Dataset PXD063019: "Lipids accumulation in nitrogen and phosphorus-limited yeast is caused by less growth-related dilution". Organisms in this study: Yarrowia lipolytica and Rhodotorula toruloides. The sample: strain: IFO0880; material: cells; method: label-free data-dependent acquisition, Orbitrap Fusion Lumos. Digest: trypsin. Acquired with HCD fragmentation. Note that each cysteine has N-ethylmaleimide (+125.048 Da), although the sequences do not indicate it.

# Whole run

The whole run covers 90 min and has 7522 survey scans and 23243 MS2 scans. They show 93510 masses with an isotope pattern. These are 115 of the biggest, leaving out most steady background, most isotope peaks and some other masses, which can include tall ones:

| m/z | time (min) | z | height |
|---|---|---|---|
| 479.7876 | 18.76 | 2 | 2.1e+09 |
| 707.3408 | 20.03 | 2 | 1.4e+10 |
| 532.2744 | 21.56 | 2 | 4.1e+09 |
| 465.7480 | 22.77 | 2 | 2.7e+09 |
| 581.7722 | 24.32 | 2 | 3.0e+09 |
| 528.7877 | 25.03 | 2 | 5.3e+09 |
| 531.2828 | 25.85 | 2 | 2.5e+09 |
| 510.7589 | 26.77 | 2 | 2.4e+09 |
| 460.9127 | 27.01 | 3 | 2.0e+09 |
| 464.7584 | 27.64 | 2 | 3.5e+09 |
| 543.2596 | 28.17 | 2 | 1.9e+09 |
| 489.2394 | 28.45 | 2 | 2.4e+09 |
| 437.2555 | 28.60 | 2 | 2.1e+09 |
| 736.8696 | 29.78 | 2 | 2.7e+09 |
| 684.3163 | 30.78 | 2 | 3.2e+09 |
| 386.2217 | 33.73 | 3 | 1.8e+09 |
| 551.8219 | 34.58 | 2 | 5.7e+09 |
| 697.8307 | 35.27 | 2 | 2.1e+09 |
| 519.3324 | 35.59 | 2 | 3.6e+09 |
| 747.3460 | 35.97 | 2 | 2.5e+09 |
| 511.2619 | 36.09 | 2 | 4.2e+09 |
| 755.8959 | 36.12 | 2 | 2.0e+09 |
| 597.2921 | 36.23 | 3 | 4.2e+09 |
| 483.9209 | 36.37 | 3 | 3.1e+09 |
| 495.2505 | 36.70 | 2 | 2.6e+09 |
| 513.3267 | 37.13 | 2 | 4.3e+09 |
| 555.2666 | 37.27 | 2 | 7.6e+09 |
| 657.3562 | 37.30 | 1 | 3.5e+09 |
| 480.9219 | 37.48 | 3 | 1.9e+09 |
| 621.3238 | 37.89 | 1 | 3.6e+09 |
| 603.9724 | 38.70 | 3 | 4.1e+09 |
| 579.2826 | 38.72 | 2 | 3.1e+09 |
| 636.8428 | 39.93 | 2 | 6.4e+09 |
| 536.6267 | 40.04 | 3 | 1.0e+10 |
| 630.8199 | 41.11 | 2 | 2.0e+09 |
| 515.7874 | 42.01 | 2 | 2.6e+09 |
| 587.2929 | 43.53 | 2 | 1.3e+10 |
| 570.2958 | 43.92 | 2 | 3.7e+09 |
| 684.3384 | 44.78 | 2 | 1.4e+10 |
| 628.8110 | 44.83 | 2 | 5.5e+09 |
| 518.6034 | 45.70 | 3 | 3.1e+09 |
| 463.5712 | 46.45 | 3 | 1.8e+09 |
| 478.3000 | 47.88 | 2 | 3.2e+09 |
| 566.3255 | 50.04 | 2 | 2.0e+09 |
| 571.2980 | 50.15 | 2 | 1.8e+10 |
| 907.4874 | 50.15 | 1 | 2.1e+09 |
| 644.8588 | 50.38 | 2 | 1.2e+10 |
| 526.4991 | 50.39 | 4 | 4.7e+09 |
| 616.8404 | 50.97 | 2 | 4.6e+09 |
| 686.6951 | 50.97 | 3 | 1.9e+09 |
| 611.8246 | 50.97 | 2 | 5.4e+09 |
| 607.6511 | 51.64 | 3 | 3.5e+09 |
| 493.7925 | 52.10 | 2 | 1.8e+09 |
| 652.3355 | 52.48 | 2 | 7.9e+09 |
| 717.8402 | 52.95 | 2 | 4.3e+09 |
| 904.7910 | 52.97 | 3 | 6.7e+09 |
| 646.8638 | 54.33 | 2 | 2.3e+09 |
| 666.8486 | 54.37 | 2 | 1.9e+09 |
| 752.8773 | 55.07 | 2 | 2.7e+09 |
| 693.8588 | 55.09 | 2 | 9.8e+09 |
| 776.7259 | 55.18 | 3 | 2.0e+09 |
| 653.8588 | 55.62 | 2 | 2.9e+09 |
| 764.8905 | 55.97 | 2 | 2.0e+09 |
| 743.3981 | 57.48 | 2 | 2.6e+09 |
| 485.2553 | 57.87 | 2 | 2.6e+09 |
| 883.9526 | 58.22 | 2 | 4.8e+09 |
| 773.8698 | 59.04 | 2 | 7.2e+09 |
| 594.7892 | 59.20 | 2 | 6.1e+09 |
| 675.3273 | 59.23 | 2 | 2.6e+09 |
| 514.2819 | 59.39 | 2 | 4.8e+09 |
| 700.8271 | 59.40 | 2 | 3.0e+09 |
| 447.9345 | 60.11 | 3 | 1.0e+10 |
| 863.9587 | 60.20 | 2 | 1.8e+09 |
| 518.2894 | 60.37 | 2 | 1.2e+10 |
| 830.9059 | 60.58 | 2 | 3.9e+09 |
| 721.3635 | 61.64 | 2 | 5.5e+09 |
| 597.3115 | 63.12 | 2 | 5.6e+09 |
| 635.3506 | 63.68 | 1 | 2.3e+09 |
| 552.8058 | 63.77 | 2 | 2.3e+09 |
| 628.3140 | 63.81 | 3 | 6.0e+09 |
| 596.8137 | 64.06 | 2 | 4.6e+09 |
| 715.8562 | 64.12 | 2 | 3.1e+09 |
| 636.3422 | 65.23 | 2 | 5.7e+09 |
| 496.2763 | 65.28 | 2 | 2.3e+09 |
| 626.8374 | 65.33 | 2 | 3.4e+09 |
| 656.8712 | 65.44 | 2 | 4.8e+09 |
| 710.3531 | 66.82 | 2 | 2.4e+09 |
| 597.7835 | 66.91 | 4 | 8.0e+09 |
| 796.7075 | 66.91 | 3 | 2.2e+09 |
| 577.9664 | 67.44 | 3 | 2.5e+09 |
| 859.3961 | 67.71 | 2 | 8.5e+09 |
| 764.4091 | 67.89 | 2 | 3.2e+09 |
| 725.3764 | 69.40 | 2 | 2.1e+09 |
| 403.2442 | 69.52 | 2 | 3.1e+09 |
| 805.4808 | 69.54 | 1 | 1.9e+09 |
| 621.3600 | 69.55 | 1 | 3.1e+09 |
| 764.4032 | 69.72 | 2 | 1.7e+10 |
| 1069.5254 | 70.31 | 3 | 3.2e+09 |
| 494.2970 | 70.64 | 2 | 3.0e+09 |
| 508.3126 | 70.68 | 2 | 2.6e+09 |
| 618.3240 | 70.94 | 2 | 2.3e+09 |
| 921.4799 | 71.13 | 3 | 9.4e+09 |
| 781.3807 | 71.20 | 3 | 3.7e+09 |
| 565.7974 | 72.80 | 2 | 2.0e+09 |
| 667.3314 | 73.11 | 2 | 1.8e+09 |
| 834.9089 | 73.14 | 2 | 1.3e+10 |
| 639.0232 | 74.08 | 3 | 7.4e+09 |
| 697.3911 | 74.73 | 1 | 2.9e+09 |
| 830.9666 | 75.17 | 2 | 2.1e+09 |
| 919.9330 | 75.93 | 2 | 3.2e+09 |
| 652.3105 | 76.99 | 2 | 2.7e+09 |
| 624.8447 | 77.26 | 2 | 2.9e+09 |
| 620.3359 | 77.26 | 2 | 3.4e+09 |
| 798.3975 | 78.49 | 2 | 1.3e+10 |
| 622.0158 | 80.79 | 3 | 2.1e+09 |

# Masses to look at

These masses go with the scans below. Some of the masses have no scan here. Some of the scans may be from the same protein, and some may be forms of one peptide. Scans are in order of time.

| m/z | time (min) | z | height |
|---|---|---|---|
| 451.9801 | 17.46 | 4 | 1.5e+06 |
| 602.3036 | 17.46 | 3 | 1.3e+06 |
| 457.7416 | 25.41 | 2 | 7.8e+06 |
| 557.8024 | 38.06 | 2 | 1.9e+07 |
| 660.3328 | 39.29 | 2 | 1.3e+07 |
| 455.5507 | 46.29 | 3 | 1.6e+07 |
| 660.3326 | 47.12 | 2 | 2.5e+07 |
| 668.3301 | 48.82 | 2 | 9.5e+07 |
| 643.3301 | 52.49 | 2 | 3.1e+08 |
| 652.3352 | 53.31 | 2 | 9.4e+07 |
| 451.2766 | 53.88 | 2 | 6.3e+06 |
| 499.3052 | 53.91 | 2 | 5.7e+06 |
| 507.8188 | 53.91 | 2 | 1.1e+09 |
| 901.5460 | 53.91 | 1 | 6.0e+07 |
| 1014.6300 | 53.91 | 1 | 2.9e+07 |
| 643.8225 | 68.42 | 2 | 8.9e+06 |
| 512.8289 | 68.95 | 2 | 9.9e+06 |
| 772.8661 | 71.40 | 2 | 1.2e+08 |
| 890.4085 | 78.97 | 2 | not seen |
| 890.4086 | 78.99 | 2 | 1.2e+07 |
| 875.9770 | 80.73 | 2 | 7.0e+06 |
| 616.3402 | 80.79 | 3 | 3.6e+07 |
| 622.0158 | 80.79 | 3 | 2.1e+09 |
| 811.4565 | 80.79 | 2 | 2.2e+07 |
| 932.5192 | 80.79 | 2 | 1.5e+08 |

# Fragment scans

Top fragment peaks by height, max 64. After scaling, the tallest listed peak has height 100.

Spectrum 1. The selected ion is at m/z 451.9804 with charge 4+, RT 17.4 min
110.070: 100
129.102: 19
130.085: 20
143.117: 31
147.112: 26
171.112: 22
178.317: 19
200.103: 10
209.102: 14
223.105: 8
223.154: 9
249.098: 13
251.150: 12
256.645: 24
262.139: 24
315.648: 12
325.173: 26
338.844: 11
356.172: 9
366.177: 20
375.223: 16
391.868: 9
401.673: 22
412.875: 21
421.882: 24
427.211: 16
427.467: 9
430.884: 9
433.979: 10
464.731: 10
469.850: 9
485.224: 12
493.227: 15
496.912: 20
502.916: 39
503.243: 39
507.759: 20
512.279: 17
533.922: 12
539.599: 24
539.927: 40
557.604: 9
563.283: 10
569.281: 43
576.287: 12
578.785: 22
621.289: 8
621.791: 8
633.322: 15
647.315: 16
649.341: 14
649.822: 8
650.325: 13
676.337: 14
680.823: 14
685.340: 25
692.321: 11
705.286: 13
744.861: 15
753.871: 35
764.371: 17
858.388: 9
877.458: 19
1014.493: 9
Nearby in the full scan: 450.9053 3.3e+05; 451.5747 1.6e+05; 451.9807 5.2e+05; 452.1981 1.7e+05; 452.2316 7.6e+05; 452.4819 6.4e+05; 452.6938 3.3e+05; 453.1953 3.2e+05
Peak assignments: H immonium (110.070), y1-H2O (129.102), y1-NH3 (130.085), a2 (143.117), y1 (147.112), b2 (171.112), int(AQ) (200.103), int(HA) (209.102), int(HI-CO) (223.154), int(HI) (251.150), y4^2 (256.645), y2 (262.139), y5^2 (325.173), y8^3 (338.844), int(HAF) (356.172), int(HID) (366.177), y3 (375.223), y14^4 (427.211), b8^2 (464.731), int(HAFH) (493.227), y12^3 (502.916), y8^2 (507.759), y4 (512.279), y14^3 (569.281), y9^2 (576.287), b10^2 (578.785), b11^2 (647.315), y5 (649.341), y10^2 (649.822), y11-H2O^2 (676.337), y11^2 (685.340), y12-H2O^2 (744.861), y12^2 (753.871), y6 (764.371), y7 (877.458)
Peptide: VAQHAFHHIDHHLDK
Match probability: 0.99
Close rivals: none
From: Elongation factor 3 (FGENESH: predicted gene_12.28, A0A0K3CMT4)

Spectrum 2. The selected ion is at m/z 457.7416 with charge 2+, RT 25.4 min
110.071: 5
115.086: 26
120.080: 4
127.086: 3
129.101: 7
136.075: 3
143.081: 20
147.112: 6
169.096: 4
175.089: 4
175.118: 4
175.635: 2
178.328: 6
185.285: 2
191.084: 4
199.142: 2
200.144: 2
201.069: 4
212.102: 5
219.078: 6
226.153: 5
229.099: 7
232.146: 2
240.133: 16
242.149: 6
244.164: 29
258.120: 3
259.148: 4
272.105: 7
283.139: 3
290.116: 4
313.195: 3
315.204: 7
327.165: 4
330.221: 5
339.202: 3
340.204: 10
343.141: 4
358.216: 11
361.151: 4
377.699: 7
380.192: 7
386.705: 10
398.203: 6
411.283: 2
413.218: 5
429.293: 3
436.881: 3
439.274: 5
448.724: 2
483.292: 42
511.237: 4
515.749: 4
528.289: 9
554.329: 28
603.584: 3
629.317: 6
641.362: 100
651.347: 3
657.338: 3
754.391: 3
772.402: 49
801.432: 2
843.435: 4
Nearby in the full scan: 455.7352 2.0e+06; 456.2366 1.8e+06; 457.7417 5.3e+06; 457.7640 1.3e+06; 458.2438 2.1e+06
Peak assignments: a2 (115.086), y1-H2O (129.101), b2 (143.081), y1 (147.112), int(AP) (169.096), int(MS-CO) (191.084), int(MS-H2O) (201.069), int(MS) (219.078), y2-H2O (226.153), int(APA) (240.133), y5^2 (242.149), y2 (244.164), int(AMS-H2O) (272.105), int(AMS) (290.116), y3 (315.204), int(SAPA) (327.165), b4-H2O (343.141), b4 (361.151), y8-H2O^2 (377.699), y8^2 (386.705), y9-H2O^2 (413.218), y5 (483.292), b6-H2O (511.237), y6 (554.329), y7 (641.362), y8-H2O (754.391), y8 (772.402), y9 (843.435)
Peptide: AAMSAPAAPK
Match probability: 0.99
Close rivals: none
From: Elongation factor 3 (FGENESH: predicted gene_12.28, A0A0K3CMT4)

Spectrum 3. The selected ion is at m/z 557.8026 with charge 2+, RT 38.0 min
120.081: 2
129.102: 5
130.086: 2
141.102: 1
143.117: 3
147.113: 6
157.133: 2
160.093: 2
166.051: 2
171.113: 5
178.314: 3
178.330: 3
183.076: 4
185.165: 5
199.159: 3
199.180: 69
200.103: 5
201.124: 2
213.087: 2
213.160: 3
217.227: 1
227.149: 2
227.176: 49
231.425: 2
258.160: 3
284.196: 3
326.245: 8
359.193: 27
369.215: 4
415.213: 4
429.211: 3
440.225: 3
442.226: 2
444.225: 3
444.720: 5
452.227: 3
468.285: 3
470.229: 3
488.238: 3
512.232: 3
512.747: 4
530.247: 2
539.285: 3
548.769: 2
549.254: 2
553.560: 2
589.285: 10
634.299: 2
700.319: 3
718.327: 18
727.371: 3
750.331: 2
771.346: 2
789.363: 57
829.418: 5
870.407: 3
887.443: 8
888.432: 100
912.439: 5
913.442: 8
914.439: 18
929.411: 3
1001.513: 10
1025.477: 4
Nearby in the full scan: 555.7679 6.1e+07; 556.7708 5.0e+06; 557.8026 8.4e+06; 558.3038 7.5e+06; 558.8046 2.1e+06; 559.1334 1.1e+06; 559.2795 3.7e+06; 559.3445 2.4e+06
Peak assignments: y1-H2O (129.102), y1-NH3 (130.086), int(VA-CO) (143.117), y1 (147.113), int(VA) (171.113), int(LV-CO) (185.165), a2 (199.180), int(PN(+0.98)) (213.087), int(LV) (213.160), b2 (227.176), int(LVA) (284.196), b3 (326.245), y3 (359.193), y8^2 (444.720), y4-H2O (470.229), y4 (488.238), y5 (589.285), y6-H2O (700.319), y6 (718.327), y7-H2O (771.346), y7 (789.363), y8 (888.432), y9 (1001.513)
Peptide: LLVAETEPN(+0.98)K
Match probability: 0.98
Close rivals: none
From: Elongation factor 3 (FGENESH: predicted gene_12.28, A0A0K3CMT4)

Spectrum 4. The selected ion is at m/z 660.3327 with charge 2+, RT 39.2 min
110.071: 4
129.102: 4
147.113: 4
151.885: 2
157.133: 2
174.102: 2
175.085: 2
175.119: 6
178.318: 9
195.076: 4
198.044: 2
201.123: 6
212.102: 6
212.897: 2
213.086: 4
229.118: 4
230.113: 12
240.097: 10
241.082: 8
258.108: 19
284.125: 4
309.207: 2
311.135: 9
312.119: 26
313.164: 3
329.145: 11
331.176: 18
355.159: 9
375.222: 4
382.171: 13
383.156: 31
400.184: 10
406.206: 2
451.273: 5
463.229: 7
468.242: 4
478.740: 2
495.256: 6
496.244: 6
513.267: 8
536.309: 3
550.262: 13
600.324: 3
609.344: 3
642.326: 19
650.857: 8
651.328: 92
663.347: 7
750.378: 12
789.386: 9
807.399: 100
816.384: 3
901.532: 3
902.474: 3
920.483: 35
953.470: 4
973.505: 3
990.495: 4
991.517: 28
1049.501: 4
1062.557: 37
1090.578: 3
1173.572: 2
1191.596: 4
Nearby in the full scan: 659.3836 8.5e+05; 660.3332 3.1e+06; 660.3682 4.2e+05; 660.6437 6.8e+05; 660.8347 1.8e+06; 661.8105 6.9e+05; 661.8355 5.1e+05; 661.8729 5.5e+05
Peak assignments: y1-H2O (129.102), y1 (147.113), int(SL) (201.123), a2 (230.113), b2-H2O (240.097), b2-NH3 (241.082), b2 (258.108), b3-H2O (311.135), b3-NH3 (312.119), b3 (329.145), y2-H2O (331.176), b4-H2O (382.171), b4-NH3 (383.156), b4 (400.184), y3 (406.206), y4 (463.229), b5-H2O (495.256), b5-NH3 (496.244), b5 (513.267), y5 (550.262), parent-H2O^2 (651.328), y6 (663.347), y7 (750.378), y8-H2O (789.386), y8 (807.399), y9-H2O (902.474), y9 (920.483), b11-H2O (953.470), y10-H2O (973.505), y10 (991.517), y11 (1062.557), y12 (1191.596)
Peptide: QEAAIGSLSGGW(+15.99)K
Match probability: 0.75
Close rivals: none
From: Elongation factor 3 (FGENESH: predicted gene_12.28, A0A0K3CMT4), if the peptide is right

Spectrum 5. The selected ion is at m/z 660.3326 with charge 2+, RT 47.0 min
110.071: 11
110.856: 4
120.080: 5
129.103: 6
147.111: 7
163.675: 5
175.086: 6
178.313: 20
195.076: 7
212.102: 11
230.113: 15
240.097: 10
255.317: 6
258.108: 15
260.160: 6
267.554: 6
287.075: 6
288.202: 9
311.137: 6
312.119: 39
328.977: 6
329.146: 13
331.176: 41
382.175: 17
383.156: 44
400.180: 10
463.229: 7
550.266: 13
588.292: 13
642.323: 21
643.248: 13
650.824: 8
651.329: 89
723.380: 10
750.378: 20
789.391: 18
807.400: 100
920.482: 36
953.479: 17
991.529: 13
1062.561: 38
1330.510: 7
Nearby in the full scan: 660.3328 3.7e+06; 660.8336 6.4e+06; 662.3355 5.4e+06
Peak assignments: y1-H2O (129.103), y1 (147.111), a2 (230.113), b2-H2O (240.097), b2 (258.108), b3-H2O (311.137), b3-NH3 (312.119), b3 (329.146), y2-H2O (331.176), b4-H2O (382.175), b4-NH3 (383.156), b4 (400.180), y4 (463.229), y5 (550.266), parent-H2O^2 (651.329), y7 (750.378), y8-H2O (789.391), y8 (807.400), y9 (920.482), b11-H2O (953.479), y10 (991.529), y11 (1062.561)
Peptide: QEAAIGSLSGGW(+15.99)K
Match probability: 0.75
Close rivals: none
From: Elongation factor 3 (FGENESH: predicted gene_12.28, A0A0K3CMT4), if the peptide is right

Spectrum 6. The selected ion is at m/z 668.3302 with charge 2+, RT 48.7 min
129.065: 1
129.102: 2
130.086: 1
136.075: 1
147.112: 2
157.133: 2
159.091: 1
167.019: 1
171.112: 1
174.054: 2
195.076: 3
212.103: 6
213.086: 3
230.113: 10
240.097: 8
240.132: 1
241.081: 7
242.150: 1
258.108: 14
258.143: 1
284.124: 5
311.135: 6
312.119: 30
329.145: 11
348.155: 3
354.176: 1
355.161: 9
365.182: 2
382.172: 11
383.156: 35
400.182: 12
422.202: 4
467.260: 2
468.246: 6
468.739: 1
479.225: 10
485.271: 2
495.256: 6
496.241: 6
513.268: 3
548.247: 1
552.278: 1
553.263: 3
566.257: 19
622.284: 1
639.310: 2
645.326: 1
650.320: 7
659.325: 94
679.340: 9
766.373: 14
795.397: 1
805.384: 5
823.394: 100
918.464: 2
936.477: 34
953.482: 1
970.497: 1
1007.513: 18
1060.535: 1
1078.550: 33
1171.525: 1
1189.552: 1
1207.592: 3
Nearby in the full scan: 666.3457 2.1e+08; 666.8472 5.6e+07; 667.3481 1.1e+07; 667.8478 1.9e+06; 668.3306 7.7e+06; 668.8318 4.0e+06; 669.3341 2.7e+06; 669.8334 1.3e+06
Peak assignments: y1-H2O (129.102), y1-NH3 (130.086), y1 (147.112), W immonium (159.091), int(IG) (171.112), a2 (230.113), b2-H2O (240.097), int(IGS-H2O) (240.132), b2-NH3 (241.081), int(AIG) (242.150), b2 (258.108), int(IGS) (258.143), b3-H2O (311.135), b3-NH3 (312.119), b3 (329.145), y2-NH3 (348.155), y2 (365.182), b4-H2O (382.172), b4-NH3 (383.156), b4 (400.182), y3 (422.202), y9^2 (468.739), y4 (479.225), a5 (485.271), b5-H2O (495.256), b5-NH3 (496.241), b5 (513.268), y5-H2O (548.247), b6-H2O (552.278), b6-NH3 (553.263), y5 (566.257), b7-H2O (639.310), parent-H2O^2 (659.325), y6 (679.340), y7 (766.373), y8-H2O (805.384), y8 (823.394), y9-H2O (918.464), y9 (936.477), y10 (1007.513), y11-H2O (1060.535), y11 (1078.550), b12 (1189.552), y12 (1207.592)
Peptide: QEAAIGSLSGGW(+31.99)K
Match probability: 0.90
Close rivals: none
From: Elongation factor 3 (FGENESH: predicted gene_12.28, A0A0K3CMT4)

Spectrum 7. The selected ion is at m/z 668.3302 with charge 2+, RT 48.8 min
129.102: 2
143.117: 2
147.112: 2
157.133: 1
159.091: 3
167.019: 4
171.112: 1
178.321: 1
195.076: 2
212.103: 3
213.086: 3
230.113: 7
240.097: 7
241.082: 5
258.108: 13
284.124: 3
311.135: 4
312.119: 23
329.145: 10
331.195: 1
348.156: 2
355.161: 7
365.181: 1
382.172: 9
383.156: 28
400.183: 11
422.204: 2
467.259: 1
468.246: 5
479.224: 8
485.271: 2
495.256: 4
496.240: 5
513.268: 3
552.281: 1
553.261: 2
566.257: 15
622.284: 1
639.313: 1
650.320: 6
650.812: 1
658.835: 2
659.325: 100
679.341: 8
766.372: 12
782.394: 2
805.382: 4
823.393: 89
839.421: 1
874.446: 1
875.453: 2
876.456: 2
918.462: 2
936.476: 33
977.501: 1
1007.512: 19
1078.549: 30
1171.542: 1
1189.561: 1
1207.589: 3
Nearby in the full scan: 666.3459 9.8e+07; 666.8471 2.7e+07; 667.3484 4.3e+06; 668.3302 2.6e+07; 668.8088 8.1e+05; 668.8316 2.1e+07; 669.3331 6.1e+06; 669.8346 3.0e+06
Same precursor as scan 6 and at about the same time. The peaks in common include scan 6's y5, y6, y7, y8, y9, y10, y11 and y12.
Peak assignments: y1-H2O (129.102), int(IG-CO) (143.117), y1 (147.112), W immonium (159.091), int(IG) (171.112), a2 (230.113), b2-H2O (240.097), b2-NH3 (241.082), b2 (258.108), b3-H2O (311.135), b3-NH3 (312.119), b3 (329.145), y2-NH3 (348.156), y2 (365.181), b4-H2O (382.172), b4-NH3 (383.156), b4 (400.183), y3 (422.204), y4 (479.224), a5 (485.271), b5-H2O (495.256), b5-NH3 (496.240), b5 (513.268), b6-H2O (552.281), b6-NH3 (553.261), y5 (566.257), b7-H2O (639.313), parent-H2O^2 (659.325), y6 (679.341), y7 (766.372), y8-H2O (805.382), y8 (823.393), b9-H2O (839.421), y9-H2O (918.462), y9 (936.476), y10 (1007.512), y11 (1078.549), b12-H2O (1171.542), y12 (1207.589)
Peptide: QEAAIGSLSGGW(+31.99)K
Match probability: 0.90
Close rivals: none
From: Elongation factor 3 (FGENESH: predicted gene_12.28, A0A0K3CMT4)

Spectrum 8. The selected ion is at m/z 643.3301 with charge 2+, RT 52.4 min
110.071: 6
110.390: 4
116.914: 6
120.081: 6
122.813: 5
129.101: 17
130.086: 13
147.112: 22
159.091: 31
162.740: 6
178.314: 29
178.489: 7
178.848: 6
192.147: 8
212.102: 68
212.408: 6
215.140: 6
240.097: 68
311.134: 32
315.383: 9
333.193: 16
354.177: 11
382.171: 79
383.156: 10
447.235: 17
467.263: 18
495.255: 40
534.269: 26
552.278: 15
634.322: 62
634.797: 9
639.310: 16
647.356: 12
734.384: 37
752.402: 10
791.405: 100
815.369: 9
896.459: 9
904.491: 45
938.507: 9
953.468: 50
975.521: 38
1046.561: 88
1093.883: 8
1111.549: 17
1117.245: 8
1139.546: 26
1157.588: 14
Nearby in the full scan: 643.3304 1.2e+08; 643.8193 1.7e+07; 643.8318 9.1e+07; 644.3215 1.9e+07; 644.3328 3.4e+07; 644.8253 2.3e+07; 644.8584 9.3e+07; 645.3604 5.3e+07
Compared with scan 6, this peptide measures about 50.00 Da lighter. Recurring here: that scan's y1. Shifted by that mass: scan 6's b12 to 1139.546, y12 to 1157.588.
Peak assignments: y1-H2O (129.101), y1-NH3 (130.086), y1 (147.112), W immonium (159.091), a2 (212.102), b2 (240.097), b3 (311.134), y2 (333.193), a4 (354.177), b4 (382.171), y4 (447.235), a5 (467.263), b5 (495.255), y5 (534.269), b6 (552.278), parent-H2O^2 (634.322), b7 (639.310), y6 (647.356), y7 (734.384), b8 (752.402), y8 (791.405), b10 (896.459), y9 (904.491), b11 (953.468), y10 (975.521), y11 (1046.561), a12 (1111.549), b12 (1139.546), y12 (1157.588)
Peptide: QE(-18.01)AAIGSLSGGWK
Match probability: 0.90
Close rivals: none
From: Elongation factor 3 (FGENESH: predicted gene_12.28, A0A0K3CMT4)

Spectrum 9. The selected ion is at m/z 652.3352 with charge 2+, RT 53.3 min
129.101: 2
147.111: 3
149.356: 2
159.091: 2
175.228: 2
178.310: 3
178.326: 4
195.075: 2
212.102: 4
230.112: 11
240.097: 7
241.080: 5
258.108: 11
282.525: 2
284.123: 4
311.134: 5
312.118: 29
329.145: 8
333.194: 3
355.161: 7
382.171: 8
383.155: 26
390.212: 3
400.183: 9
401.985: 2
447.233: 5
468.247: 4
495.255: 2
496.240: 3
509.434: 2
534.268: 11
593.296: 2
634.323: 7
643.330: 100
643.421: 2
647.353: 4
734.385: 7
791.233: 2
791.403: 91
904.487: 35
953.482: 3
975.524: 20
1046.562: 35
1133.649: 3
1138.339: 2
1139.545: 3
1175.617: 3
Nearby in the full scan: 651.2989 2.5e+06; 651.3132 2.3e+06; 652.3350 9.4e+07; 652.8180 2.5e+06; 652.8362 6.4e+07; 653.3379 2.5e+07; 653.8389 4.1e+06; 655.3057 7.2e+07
Compared with scan 8, this peptide measures about 18.01 Da heavier. Shared peaks include that scan's y4, y5, y6, y7, y8, y9, y10 and y11. Moved by the same mass: that scan's b2 to 258.108, b3 to 329.145, b4 to 400.183, y12 to 1175.617.
Peak assignments: y1-H2O (129.101), y1 (147.111), W immonium (159.091), a2 (230.112), b2-H2O (240.097), b2-NH3 (241.080), b2 (258.108), b3-H2O (311.134), b3-NH3 (312.118), b3 (329.145), y2 (333.194), b4-H2O (382.171), b4-NH3 (383.155), y3 (390.212), b4 (400.183), y4 (447.233), b5-H2O (495.255), b5-NH3 (496.240), y5 (534.268), parent-H2O^2 (643.330), y6 (647.353), y7 (734.385), y8 (791.403), y9 (904.487), y10 (975.524), y11 (1046.562), b12-H2O (1139.545), y12 (1175.617)
Peptide: QEAAIGSLSGGWK
Match probability: 0.99
Close rivals: none
From: Elongation factor 3 (FGENESH: predicted gene_12.28, A0A0K3CMT4)

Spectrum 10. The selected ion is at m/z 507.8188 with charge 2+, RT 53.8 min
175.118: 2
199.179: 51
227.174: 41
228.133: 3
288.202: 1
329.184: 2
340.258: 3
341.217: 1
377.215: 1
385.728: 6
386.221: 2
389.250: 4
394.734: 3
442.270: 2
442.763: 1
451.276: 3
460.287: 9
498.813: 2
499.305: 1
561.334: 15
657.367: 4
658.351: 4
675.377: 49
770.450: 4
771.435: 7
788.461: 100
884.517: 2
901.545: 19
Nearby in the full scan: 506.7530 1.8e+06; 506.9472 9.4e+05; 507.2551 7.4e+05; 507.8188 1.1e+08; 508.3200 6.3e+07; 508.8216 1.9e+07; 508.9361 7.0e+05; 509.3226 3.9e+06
Peak assignments: y1 (175.118), a2 (199.179), b2 (227.174), int(LN) (228.133), y2 (288.202), y6-H2O^2 (329.184), b3 (340.258), int(LLN) (341.217), y7-H2O^2 (385.728), y7-NH3^2 (386.221), y3 (389.250), y7^2 (394.734), y8-NH3^2 (442.763), y8^2 (451.276), y4 (460.287), parent-H2O^2 (498.813), parent-NH3^2 (499.305), y5 (561.334), y6-H2O (657.367), y6-NH3 (658.351), y6 (675.377), y7-H2O (770.450), y7-NH3 (771.435), y7 (788.461), y8-NH3 (884.517), y8 (901.545)
Peptide: ILLNTATLR
Match probability: 0.99
Close rivals: none
From: Elongation factor 3 (FGENESH: predicted gene_12.28, A0A0K3CMT4)

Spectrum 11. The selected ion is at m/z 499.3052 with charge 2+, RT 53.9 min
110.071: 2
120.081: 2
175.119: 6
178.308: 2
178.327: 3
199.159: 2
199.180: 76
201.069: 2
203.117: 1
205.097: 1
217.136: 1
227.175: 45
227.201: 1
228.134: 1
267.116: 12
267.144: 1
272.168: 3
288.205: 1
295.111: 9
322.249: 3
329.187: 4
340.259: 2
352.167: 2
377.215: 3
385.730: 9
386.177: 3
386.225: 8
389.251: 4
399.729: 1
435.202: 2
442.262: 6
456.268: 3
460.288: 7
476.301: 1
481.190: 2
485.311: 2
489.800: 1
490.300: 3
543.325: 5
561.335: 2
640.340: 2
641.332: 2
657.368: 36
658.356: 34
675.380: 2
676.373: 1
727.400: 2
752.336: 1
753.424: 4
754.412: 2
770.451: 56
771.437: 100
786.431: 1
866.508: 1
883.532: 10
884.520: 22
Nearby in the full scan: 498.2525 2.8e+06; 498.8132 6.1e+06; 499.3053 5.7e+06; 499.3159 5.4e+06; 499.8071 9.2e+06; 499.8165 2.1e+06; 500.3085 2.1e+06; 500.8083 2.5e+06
Relative to scan 10, this peptide measures about 17.03 Da lighter. The peaks in common include that scan's b2, b3, y1, y2, y3, y4 and y5. Moved by the same mass, divided by the ion's charge: that scan's y6 to 658.356, y7 to 771.437, y7^2 to 386.225, y8 to 884.520.
Peak assignments: y1 (175.119), a2 (199.180), b2 (227.175), y5-H2O^2 (272.168), y2 (288.205), b3-H2O (322.249), b3 (340.259), y7-H2O^2 (377.215), y7^2 (386.225), y3 (389.251), y4 (460.288), parent-H2O^2 (490.300), y5-H2O (543.325), y5 (561.335), y6-H2O (640.340), y6-NH3 (641.332), y6 (658.356), y7-H2O (753.424), y7-NH3 (754.412), y7 (771.437), y8-H2O (866.508), y8 (884.520)
Peptide: ILLN(-17.03)TATLR
Match probability: 0.75
Close rivals: none
From: Elongation factor 3 (FGENESH: predicted gene_12.28, A0A0K3CMT4), if the peptide is right

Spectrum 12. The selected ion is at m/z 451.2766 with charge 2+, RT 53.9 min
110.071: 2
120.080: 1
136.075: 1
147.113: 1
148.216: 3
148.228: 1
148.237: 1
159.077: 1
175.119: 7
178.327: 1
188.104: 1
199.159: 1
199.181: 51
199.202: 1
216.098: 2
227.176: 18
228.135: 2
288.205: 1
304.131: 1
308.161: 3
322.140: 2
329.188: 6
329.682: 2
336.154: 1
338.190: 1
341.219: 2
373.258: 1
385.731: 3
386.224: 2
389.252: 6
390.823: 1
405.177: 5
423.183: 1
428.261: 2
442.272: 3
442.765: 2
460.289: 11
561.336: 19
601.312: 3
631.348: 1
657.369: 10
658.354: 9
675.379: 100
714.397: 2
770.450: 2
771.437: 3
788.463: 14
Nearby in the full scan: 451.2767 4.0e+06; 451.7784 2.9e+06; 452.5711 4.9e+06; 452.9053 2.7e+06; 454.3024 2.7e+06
Relative to scan 10, this peptide measures about 113.08 Da lighter. The peaks in common include that scan's b2, y1, y2, y3, y4, y5, y6 and y7. Moved by the same mass, divided by the ion's charge: that scan's y7^2 to 338.190 (y6^2 here).
Peak assignments: y1 (175.119), int(NT-CO) (188.104), a2 (199.181), int(NT) (216.098), b2 (227.176), int(LN) (228.135), y2 (288.205), y6-H2O^2 (329.188), y6-NH3^2 (329.682), y6^2 (338.190), b3 (341.219), y7-H2O^2 (385.731), y7-NH3^2 (386.224), y3 (389.252), parent-NH3^2 (442.765), y4 (460.289), y5 (561.336), y6-H2O (657.369), y6-NH3 (658.354), y6 (675.379), y7-H2O (770.450), y7-NH3 (771.437), y7 (788.463)
Peptide: LLNTATLR
Match probability: 0.99
Close rivals: none
From: Elongation factor 3 (FGENESH: predicted gene_12.28, A0A0K3CMT4)

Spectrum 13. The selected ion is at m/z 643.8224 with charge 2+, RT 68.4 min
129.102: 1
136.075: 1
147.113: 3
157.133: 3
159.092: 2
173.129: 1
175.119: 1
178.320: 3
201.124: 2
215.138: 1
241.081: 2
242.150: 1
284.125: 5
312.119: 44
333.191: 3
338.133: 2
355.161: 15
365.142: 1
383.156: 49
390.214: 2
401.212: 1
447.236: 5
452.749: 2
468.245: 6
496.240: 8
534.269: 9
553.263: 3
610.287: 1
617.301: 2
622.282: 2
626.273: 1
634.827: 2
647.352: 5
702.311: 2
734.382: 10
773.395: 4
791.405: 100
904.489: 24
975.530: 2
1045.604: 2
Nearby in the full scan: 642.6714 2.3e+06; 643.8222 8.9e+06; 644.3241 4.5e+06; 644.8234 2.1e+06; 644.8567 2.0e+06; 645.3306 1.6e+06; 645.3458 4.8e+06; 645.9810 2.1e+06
Compared with scan 9, this peptide measures about 17.03 Da lighter. Shared peaks include scan 9's y3, y4, y5, y6, y7, y8, y9 and y10. Shifted by that mass: scan 9's b2 to 241.081, b3 to 312.119, b4 to 383.156.
Peak assignments: y1-H2O (129.102), y1 (147.113), W immonium (159.092), int(SL-CO) (173.129), int(SL) (201.124), b2 (241.081), int(AIG) (242.150), a3 (284.125), b3 (312.119), y2 (333.191), a4 (355.161), b4-H2O (365.142), b4 (383.156), y3 (390.214), y4 (447.236), y9^2 (452.749), a5 (468.245), b5 (496.240), y5 (534.269), b6 (553.263), b7-H2O (622.282), y6 (647.352), y7 (734.382), y8-H2O (773.395), y8 (791.405), y9 (904.489), y10 (975.530)
Peptide: (-17.03)-QEAAIGSLSGGWK
Match probability: 0.99
Close rivals: none
From: Elongation factor 3 (FGENESH: predicted gene_12.28, A0A0K3CMT4)

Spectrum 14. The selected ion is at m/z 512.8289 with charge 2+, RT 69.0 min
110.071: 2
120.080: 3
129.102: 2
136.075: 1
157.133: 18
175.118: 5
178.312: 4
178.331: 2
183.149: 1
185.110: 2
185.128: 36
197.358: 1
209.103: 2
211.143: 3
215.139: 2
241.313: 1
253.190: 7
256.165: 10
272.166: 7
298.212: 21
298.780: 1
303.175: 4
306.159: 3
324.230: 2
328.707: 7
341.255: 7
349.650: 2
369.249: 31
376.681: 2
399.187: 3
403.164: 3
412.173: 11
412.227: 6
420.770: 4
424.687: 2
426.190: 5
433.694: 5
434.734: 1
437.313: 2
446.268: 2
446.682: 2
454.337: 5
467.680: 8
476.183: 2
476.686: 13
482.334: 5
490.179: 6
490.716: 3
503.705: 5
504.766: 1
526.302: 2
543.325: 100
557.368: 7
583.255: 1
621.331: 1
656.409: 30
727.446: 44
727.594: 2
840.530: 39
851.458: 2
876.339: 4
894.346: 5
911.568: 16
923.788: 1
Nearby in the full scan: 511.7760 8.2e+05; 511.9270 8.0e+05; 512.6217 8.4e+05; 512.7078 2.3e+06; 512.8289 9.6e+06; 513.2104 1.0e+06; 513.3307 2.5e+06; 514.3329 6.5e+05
Peak assignments: a2 (157.133), y1 (175.118), int(LP-CO) (183.149), b2 (185.128), int(LP) (211.143), int(ALA) (256.165), y5^2 (272.166), b3 (298.212), y6^2 (328.707), a4 (341.255), b4 (369.249), y8^2 (420.770), y4 (446.268), a5 (454.337), b5 (482.334), y5-NH3 (526.302), y5 (543.325), y6 (656.409), y7 (727.446), y8 (840.530), y9 (911.568)
Peptide: IALALPASIR
Match probability: 0.99
Close rivals: none
From: Elongation factor 3 (FGENESH: predicted gene_12.28, A0A0K3CMT4)

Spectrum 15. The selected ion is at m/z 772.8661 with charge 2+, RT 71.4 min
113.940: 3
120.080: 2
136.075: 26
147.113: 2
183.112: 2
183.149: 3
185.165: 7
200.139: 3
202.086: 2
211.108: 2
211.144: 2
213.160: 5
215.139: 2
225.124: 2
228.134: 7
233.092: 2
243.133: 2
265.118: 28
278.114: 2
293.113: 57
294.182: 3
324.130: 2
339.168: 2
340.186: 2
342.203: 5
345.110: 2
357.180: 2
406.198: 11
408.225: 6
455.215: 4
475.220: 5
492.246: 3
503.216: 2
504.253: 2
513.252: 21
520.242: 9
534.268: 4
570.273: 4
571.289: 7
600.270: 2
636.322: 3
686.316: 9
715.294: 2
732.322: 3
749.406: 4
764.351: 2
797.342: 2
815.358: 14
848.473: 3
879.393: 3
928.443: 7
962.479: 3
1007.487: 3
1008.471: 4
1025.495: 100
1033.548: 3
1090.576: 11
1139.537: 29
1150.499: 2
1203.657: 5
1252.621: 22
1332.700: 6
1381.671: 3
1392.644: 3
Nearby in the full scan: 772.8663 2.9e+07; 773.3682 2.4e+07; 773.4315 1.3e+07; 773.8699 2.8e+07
Peak assignments: F immonium (120.080), Y immonium (136.075), y1 (147.113), int(PL-CO) (183.149), int(LN-CO) (200.139), int(PL) (211.144), int(EL-CO) (215.139), int(EL-H2O) (225.124), int(LN) (228.134), int(EL) (243.133), a2 (265.118), int(YN) (278.114), b2 (293.113), y2 (294.182), int(ELN-H2O) (339.168), int(PLE) (340.186), int(ELN) (357.180), b3 (406.198), y3 (408.225), int(PLED) (455.215), a4 (492.246), b4-NH3 (503.216), y8^2 (513.252), b4 (520.242), y9^2 (570.273), y4 (571.289), b5-NH3 (600.270), y5 (686.316), int(PLEDYN) (732.322), parent-NH3^2 (764.351), y6-H2O (797.342), y6 (815.358), y7 (928.443), y8-H2O (1007.487), y8-NH3 (1008.471), y8 (1025.495), y9 (1139.537), y10 (1252.621), y11 (1381.671)
Peptide: YELNPLEDYNFK
Match probability: 0.99
Close rivals: none
From: Elongation factor 3 (FGENESH: predicted gene_12.28, A0A0K3CMT4)

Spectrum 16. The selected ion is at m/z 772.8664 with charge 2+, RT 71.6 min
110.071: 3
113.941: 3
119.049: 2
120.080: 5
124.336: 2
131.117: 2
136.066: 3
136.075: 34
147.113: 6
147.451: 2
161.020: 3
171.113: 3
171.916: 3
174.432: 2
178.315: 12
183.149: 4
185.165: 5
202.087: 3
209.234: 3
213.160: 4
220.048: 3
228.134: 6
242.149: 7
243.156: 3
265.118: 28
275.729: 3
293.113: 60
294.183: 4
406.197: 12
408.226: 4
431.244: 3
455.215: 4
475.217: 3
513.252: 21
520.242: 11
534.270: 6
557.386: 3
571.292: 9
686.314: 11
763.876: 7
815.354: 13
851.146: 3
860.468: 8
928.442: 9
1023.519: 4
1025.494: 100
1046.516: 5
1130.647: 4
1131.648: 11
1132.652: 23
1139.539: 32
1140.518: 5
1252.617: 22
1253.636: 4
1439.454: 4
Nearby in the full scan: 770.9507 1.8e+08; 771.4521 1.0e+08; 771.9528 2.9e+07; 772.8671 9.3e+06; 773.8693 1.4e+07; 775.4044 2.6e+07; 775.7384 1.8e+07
Same precursor as scan 15 and at about the same time. Recurring here: scan 15's y4, y5, y6, y7, y8, y8^2, y9 and y10.
Peak assignments: F immonium (120.080), Y immonium (136.075), y1 (147.113), int(LN) (228.134), a2 (265.118), b2 (293.113), y2 (294.183), b3 (406.197), y3 (408.226), int(PLED) (455.215), y8^2 (513.252), b4 (520.242), y4 (571.292), y5 (686.314), y6 (815.354), y7 (928.442), y8 (1025.494), y9 (1139.539), y10 (1252.617)
Peptide: YELNPLEDYNFK
Match probability: 0.99
Close rivals: none
From: Elongation factor 3 (FGENESH: predicted gene_12.28, A0A0K3CMT4)

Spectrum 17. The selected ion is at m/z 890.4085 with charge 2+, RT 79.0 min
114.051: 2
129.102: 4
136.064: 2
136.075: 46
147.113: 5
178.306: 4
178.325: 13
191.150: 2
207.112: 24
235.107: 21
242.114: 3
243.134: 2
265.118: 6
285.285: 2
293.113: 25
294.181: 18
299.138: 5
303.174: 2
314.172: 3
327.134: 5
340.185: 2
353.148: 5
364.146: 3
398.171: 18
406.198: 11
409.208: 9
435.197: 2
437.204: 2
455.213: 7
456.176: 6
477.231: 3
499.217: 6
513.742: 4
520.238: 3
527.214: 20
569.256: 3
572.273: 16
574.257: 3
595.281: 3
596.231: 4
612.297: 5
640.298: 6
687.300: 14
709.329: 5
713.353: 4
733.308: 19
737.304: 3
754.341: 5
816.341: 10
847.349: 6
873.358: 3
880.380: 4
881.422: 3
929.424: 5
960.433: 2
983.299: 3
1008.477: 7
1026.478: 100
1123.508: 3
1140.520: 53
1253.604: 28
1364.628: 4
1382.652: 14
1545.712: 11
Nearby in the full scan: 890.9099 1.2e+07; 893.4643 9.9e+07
Peak assignments: y1-H2O (129.102), Y immonium (136.075), y1 (147.113), a2 (207.112), b2 (235.107), int(EL) (243.134), int(YE-CO) (265.118), int(YE) (293.113), y2 (294.181), int(YY-CO) (299.138), int(YY) (327.134), int(PLE) (340.185), b3 (398.171), int(YEL) (406.198), y3 (409.208), int(PLED) (455.213), int(YYE) (456.176), a4 (499.217), y8^2 (513.742), int(YELN) (520.238), b4 (527.214), y4 (572.273), b5 (640.298), y5 (687.300), int(PLEDYN(+0.98)) (733.308), b6 (754.341), y6 (816.341), y7 (929.424), y8 (1026.478), y9 (1140.520), y10 (1253.604), y11-H2O (1364.628), y11 (1382.652), y12 (1545.712)
Peptide: AYYELNPLEDYN(+0.98)FK
Match probability: 0.99
Close rivals: none
From: Elongation factor 3 (FGENESH: predicted gene_12.28, A0A0K3CMT4)

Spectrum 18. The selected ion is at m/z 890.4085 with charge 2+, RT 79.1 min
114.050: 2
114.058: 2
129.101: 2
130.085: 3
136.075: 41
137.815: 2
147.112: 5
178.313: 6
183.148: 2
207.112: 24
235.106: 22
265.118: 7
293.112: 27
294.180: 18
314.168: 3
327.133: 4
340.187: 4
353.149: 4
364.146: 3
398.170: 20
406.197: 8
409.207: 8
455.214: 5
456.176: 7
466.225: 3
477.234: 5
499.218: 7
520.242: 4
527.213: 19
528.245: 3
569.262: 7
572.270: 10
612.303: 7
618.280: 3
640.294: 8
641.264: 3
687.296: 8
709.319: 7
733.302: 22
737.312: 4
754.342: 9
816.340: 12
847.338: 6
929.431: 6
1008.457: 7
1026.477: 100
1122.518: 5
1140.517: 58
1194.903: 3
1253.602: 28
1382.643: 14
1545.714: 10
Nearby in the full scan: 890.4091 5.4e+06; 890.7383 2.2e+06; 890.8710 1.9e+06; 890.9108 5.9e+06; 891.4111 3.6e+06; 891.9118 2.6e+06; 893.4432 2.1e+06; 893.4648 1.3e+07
Same precursor as scan 17 and at about the same time. The peaks in common include scan 17's y5, y6, y7, y8, y9, y10, y11 and y12.
Peak assignments: y1-H2O (129.101), y1-NH3 (130.085), Y immonium (136.075), y1 (147.112), a2 (207.112), b2 (235.106), int(YE-CO) (265.118), int(YE) (293.112), y2 (294.180), int(YY) (327.133), int(PLE) (340.187), b3 (398.170), int(YEL) (406.197), y3 (409.207), int(PLED) (455.214), int(YYE) (456.176), a4 (499.218), int(YELN) (520.242), b4 (527.213), int(YYEL) (569.262), y4 (572.270), a5 (612.303), b5 (640.294), y5 (687.296), int(PLEDYN(+0.98)) (733.302), b6-NH3 (737.312), b6 (754.342), y6 (816.340), y7 (929.431), y8-H2O (1008.457), y8 (1026.477), y9-H2O (1122.518), y9 (1140.517), y10 (1253.602), y11 (1382.643), y12 (1545.714)
Peptide: AYYELNPLEDYN(+0.98)FK
Match probability: 0.99
Close rivals: none
From: Elongation factor 3 (FGENESH: predicted gene_12.28, A0A0K3CMT4)

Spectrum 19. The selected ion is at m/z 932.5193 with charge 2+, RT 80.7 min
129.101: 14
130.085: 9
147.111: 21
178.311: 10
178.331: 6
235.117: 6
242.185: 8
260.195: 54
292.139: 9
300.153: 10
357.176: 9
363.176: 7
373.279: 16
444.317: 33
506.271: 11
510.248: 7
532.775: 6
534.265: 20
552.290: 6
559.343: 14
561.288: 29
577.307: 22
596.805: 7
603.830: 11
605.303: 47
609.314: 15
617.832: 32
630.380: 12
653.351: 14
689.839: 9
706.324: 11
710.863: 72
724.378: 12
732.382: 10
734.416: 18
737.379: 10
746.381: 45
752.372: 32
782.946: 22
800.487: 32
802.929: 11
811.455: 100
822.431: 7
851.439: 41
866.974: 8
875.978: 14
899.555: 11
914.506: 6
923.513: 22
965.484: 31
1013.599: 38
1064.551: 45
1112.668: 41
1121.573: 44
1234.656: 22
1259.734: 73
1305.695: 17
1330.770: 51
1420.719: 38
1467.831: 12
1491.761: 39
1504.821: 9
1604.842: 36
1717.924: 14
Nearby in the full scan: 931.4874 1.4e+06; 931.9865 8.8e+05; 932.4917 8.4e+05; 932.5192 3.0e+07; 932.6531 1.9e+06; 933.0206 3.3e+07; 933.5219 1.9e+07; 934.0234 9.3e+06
Peak assignments: y1-H2O (129.101), y1-NH3 (130.085), y1 (147.111), int(PH) (235.117), y2-H2O (242.185), y2 (260.195), int(GPH) (292.139), b3 (300.153), int(GLAD) (357.176), int(GPHA) (363.176), y3 (373.279), y4 (444.317), a5 (506.271), b10^2 (532.775), b5 (534.265), int(PHAFV) (552.290), y5 (559.343), b11^2 (561.288), a6 (577.307), b6 (605.303), b12-NH3^2 (609.314), b12^2 (617.832), y6 (630.380), b13^2 (653.351), b14^2 (710.863), a7 (724.378), y14^2 (734.416), b15-H2O^2 (737.379), b15^2 (746.381), b7 (752.372), y15^2 (782.946), y8 (800.487), b16^2 (802.929), y16^2 (811.455), b8 (851.439), y17-H2O^2 (866.974), y17^2 (875.978), y9 (899.555), parent-H2O^2 (923.513), b9 (965.484), y10 (1013.599), b10 (1064.551), y11 (1112.668), b11 (1121.573), b12 (1234.656), y12 (1259.734), b13 (1305.695), y13 (1330.770), b14 (1420.719), y14 (1467.831), b15 (1491.761), b16 (1604.842), b17 (1717.924)
Peptide: LEGPHAFVNVGLADAILK
Match probability: 0.99
Close rivals: none
From: Elongation factor 3 (FGENESH: predicted gene_12.28, A0A0K3CMT4)

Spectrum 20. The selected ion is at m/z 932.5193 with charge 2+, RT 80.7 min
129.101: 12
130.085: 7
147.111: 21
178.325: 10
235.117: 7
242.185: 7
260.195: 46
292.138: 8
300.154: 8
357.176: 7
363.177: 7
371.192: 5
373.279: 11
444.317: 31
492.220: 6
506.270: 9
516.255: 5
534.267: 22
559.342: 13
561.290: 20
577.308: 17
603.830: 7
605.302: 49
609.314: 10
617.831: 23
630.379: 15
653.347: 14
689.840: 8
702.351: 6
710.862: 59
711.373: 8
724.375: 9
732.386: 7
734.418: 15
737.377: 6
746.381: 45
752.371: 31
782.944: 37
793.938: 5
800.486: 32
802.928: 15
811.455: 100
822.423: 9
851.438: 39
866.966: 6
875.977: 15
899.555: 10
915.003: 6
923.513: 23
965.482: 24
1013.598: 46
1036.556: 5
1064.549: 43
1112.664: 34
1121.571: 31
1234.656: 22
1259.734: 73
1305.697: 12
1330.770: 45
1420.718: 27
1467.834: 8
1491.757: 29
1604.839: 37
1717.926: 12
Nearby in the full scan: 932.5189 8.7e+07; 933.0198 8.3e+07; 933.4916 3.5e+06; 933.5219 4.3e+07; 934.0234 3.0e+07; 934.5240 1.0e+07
Same precursor as scan 19 and at about the same time. Shared peaks include scan 19's y11, y12, y13, y14, y14^2, y15^2, y16^2 and y17^2.
Peak assignments: y1-H2O (129.101), y1-NH3 (130.085), y1 (147.111), int(PH) (235.117), y2-H2O (242.185), y2 (260.195), int(GPH) (292.138), b3 (300.154), int(GLAD) (357.176), int(GPHA) (363.177), int(LADA) (371.192), y3 (373.279), y4 (444.317), a5 (506.270), b5-H2O (516.255), b5 (534.267), y5 (559.342), b11^2 (561.290), a6 (577.308), b6 (605.302), b12-NH3^2 (609.314), b12^2 (617.831), y6 (630.379), b13^2 (653.347), b14-NH3^2 (702.351), b14^2 (710.862), a7 (724.375), y14^2 (734.418), b15-H2O^2 (737.377), b15^2 (746.381), b7 (752.371), y15^2 (782.944), y8 (800.486), b16^2 (802.928), y16^2 (811.455), b8 (851.438), y17-H2O^2 (866.966), y17^2 (875.977), y9 (899.555), parent-H2O^2 (923.513), b9 (965.482), y10 (1013.598), a10 (1036.556), b10 (1064.549), y11 (1112.664), b11 (1121.571), b12 (1234.656), y12 (1259.734), b13 (1305.697), y13 (1330.770), b14 (1420.718), y14 (1467.834), b15 (1491.757), b16 (1604.839), b17 (1717.926)
Peptide: LEGPHAFVNVGLADAILK
Match probability: 0.99
Close rivals: none
From: Elongation factor 3 (FGENESH: predicted gene_12.28, A0A0K3CMT4)

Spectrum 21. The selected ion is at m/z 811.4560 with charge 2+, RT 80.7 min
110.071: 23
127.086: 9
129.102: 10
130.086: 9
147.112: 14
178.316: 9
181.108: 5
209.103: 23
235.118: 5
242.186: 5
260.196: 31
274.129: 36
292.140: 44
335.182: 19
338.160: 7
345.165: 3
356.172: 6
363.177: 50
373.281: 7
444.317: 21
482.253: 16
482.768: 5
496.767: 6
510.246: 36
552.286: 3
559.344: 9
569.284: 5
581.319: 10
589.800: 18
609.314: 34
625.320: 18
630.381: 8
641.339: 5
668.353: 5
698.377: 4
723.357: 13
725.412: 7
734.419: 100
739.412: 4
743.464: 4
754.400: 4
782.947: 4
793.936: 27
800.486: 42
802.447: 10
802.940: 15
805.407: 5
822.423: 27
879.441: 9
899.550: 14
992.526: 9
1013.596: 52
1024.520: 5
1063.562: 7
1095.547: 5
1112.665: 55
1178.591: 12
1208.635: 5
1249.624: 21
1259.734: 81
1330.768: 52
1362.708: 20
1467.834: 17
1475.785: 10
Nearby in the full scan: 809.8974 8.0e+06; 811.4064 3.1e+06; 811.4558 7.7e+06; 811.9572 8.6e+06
Compared with scan 19, the neutral mass is about 242.13 Da lighter. The two peak together, so the shorter may have broken off the longer in the ion source. Shared peaks include that scan's y9, y10, y11, y12, y13, y14, y14^2 and y15^2. Moved by the same mass: that scan's b5 to 292.140 (b3 here), b6 to 363.177 (b4 here), b7 to 510.246 (b5 here), b8 to 609.314 (b6 here), b9 to 723.357 (b7 here).
Peak assignments: H immonium (110.071), a2 (127.086), y1-H2O (129.102), y1-NH3 (130.086), y1 (147.112), int(HA-CO) (181.108), int(HA) (209.103), int(PH) (235.118), y2-H2O (242.186), y2 (260.196), b3-H2O (274.129), b3 (292.140), a4 (335.182), b4-H2O (345.165), int(HAF) (356.172), b4 (363.177), y3 (373.281), y4 (444.317), a5 (482.253), b10^2 (496.767), b5 (510.246), y5 (559.344), a6 (581.319), b12^2 (589.800), b6 (609.314), b13^2 (625.320), y6 (630.381), b7 (723.357), y14-H2O^2 (725.412), y14^2 (734.419), y7 (743.464), y15^2 (782.947), y8 (800.486), parent-H2O^2 (802.447), parent-NH3^2 (802.940), b8 (822.423), b9 (879.441), y9 (899.550), b10 (992.526), y10 (1013.596), b11 (1063.562), y11 (1112.665), b12 (1178.591), b13 (1249.624), y12 (1259.734), y13 (1330.768), b14 (1362.708), y14 (1467.834), b15 (1475.785)
Peptide: GPHAFVNVGLADAILK
Match probability: 0.99
Close rivals: none
From: Elongation factor 3 (FGENESH: predicted gene_12.28, A0A0K3CMT4)

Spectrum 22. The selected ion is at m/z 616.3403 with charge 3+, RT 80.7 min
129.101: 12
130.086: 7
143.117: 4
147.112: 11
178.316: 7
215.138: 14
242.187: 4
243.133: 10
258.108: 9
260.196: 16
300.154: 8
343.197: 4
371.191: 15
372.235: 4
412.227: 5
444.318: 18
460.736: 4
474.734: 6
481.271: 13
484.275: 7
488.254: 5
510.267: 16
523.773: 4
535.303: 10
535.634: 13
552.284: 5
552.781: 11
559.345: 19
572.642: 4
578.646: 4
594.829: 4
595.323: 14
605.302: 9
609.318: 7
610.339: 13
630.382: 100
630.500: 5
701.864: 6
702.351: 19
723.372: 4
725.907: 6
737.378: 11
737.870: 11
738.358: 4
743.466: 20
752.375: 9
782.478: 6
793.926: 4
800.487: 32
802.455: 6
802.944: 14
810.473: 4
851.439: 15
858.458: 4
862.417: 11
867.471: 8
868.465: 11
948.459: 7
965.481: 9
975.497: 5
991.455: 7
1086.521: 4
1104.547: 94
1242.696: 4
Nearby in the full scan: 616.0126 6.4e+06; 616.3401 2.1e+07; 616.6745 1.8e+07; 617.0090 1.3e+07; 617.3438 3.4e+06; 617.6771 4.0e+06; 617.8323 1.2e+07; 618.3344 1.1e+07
Relative to scan 19, the neutral mass is about 17.02 Da lighter. Shared peaks include scan 19's b7, b8, y1, y2, y4, y5, y6 and y8. Moved by the same mass, divided by the ion's charge: that scan's b9 to 948.459, b11 to 1104.547, b11^2 to 552.781, b12^2 to 609.318, b14^2 to 702.351.
Peak assignments: y1-H2O (129.101), y1-NH3 (130.086), y1 (147.112), a2 (215.138), y2-H2O (242.187), b2 (243.133), int(ADA) (258.108), y2 (260.196), b3 (300.154), int(LADA) (371.191), y7^2 (372.235), y4 (444.318), b9^2 (474.734), y16^3 (535.634), b11^2 (552.781), y5 (559.345), y17^3 (578.646), b6 (605.302), b12^2 (609.318), parent-H2O^3 (610.339), y6 (630.382), b14^2 (702.351), y14^2 (725.907), b15^2 (737.870), y7 (743.466), b7 (752.375), y8-H2O (782.478), y8 (800.487), y16^2 (802.944), b8 (851.439), y17-H2O^2 (858.458), y17^2 (867.471), b9 (948.459), b11 (1104.547), y12 (1242.696)
Peptide: LEGPHAFVN(-17.03)VGLADAILK
Match probability: 0.75
Close rivals: none
From: Elongation factor 3 (FGENESH: predicted gene_12.28, A0A0K3CMT4), if the peptide is right

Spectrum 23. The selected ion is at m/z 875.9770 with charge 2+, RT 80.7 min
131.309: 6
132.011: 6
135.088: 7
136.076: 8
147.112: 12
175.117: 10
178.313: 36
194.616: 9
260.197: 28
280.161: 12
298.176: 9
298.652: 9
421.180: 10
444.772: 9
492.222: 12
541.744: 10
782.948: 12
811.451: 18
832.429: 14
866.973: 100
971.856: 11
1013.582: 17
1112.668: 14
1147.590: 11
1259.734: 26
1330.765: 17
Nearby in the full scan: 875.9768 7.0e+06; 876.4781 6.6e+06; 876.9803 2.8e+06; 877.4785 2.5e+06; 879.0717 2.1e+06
Against scan 19, the neutral mass is about 113.08 Da lighter. Shared peaks include that scan's y1, y2, y10, y11, y12, y13, y15^2 and y16^2. Moved by the same mass: that scan's b5 to 421.180 (b4 here), b6 to 492.222 (b5 here).
Peak assignments: y1 (147.112), y2 (260.197), b4 (421.180), b5 (492.222), y15^2 (782.948), y16^2 (811.451), parent-H2O^2 (866.973), y10 (1013.582), y11 (1112.668), y12 (1259.734), y13 (1330.765)
Peptide: EGPHAFVNVGLADAILK
Match probability: 0.99
Close rivals: none
From: Elongation factor 3 (FGENESH: predicted gene_12.28, A0A0K3CMT4)

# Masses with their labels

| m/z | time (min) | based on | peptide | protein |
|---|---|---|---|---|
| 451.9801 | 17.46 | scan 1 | VAQHAFHHIDHHLDK | Elongation factor 3 (A0A0K3CMT4) |
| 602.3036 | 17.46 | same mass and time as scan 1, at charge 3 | VAQHAFHHIDHHLDK | Elongation factor 3 (A0A0K3CMT4) |
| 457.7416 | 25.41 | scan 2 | AAMSAPAAPK | Elongation factor 3 (A0A0K3CMT4) |
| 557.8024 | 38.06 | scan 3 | LLVAETEPN(+0.98)K | Elongation factor 3 (A0A0K3CMT4) |
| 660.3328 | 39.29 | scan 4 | QEAAIGSLSGGW(+15.99)K (uncertain) | Elongation factor 3 (A0A0K3CMT4), if the peptide is right |
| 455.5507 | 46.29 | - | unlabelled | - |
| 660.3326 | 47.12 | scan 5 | QEAAIGSLSGGW(+15.99)K (uncertain) | Elongation factor 3 (A0A0K3CMT4), if the peptide is right |
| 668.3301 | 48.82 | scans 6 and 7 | QEAAIGSLSGGW(+31.99)K | Elongation factor 3 (A0A0K3CMT4) |
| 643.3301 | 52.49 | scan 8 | QE(-18.01)AAIGSLSGGWK | Elongation factor 3 (A0A0K3CMT4) |
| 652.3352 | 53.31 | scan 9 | QEAAIGSLSGGWK | Elongation factor 3 (A0A0K3CMT4) |
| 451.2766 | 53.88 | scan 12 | LLNTATLR | Elongation factor 3 (A0A0K3CMT4) |
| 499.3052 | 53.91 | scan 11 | ILLN(-17.03)TATLR (uncertain) | Elongation factor 3 (A0A0K3CMT4), if the peptide is right |
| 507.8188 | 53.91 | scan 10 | ILLNTATLR | Elongation factor 3 (A0A0K3CMT4) |
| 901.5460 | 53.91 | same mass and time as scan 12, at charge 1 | LLNTATLR | Elongation factor 3 (A0A0K3CMT4) |
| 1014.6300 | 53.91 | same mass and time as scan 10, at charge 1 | ILLNTATLR | Elongation factor 3 (A0A0K3CMT4) |
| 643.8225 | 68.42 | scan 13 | (-17.03)-QEAAIGSLSGGWK | Elongation factor 3 (A0A0K3CMT4) |
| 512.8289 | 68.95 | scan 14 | IALALPASIR | Elongation factor 3 (A0A0K3CMT4) |
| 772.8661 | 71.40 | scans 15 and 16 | YELNPLEDYNFK | Elongation factor 3 (A0A0K3CMT4) |
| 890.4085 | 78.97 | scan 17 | AYYELNPLEDYN(+0.98)FK | Elongation factor 3 (A0A0K3CMT4) |
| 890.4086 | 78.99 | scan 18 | AYYELNPLEDYN(+0.98)FK | Elongation factor 3 (A0A0K3CMT4) |
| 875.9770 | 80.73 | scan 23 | EGPHAFVNVGLADAILK | Elongation factor 3 (A0A0K3CMT4) |
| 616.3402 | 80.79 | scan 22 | LEGPHAFVN(-17.03)VGLADAILK (uncertain) | Elongation factor 3 (A0A0K3CMT4), if the peptide is right |
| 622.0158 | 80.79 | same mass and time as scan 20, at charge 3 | LEGPHAFVNVGLADAILK | Elongation factor 3 (A0A0K3CMT4) |
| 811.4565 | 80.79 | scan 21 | GPHAFVNVGLADAILK | Elongation factor 3 (A0A0K3CMT4) |
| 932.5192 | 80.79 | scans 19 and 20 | LEGPHAFVNVGLADAILK | Elongation factor 3 (A0A0K3CMT4) |

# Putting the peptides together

- Scans 1, 2, 3, 6, 7, 8, 9, 10, 12, 13, 14, 15, 16, 17, 18, 19, 20, 21 and 23: 12 peptides of Elongation factor 3 (FGENESH: predicted gene_12.28, A0A0K3CMT4). These scans cover residues 4-13, 62-79, 422-431, 479-487, 574-586, 675-688, 752-761 and 776-790 of its 1073 residues. Scans 4, 5, 11 and 22 may belong here too.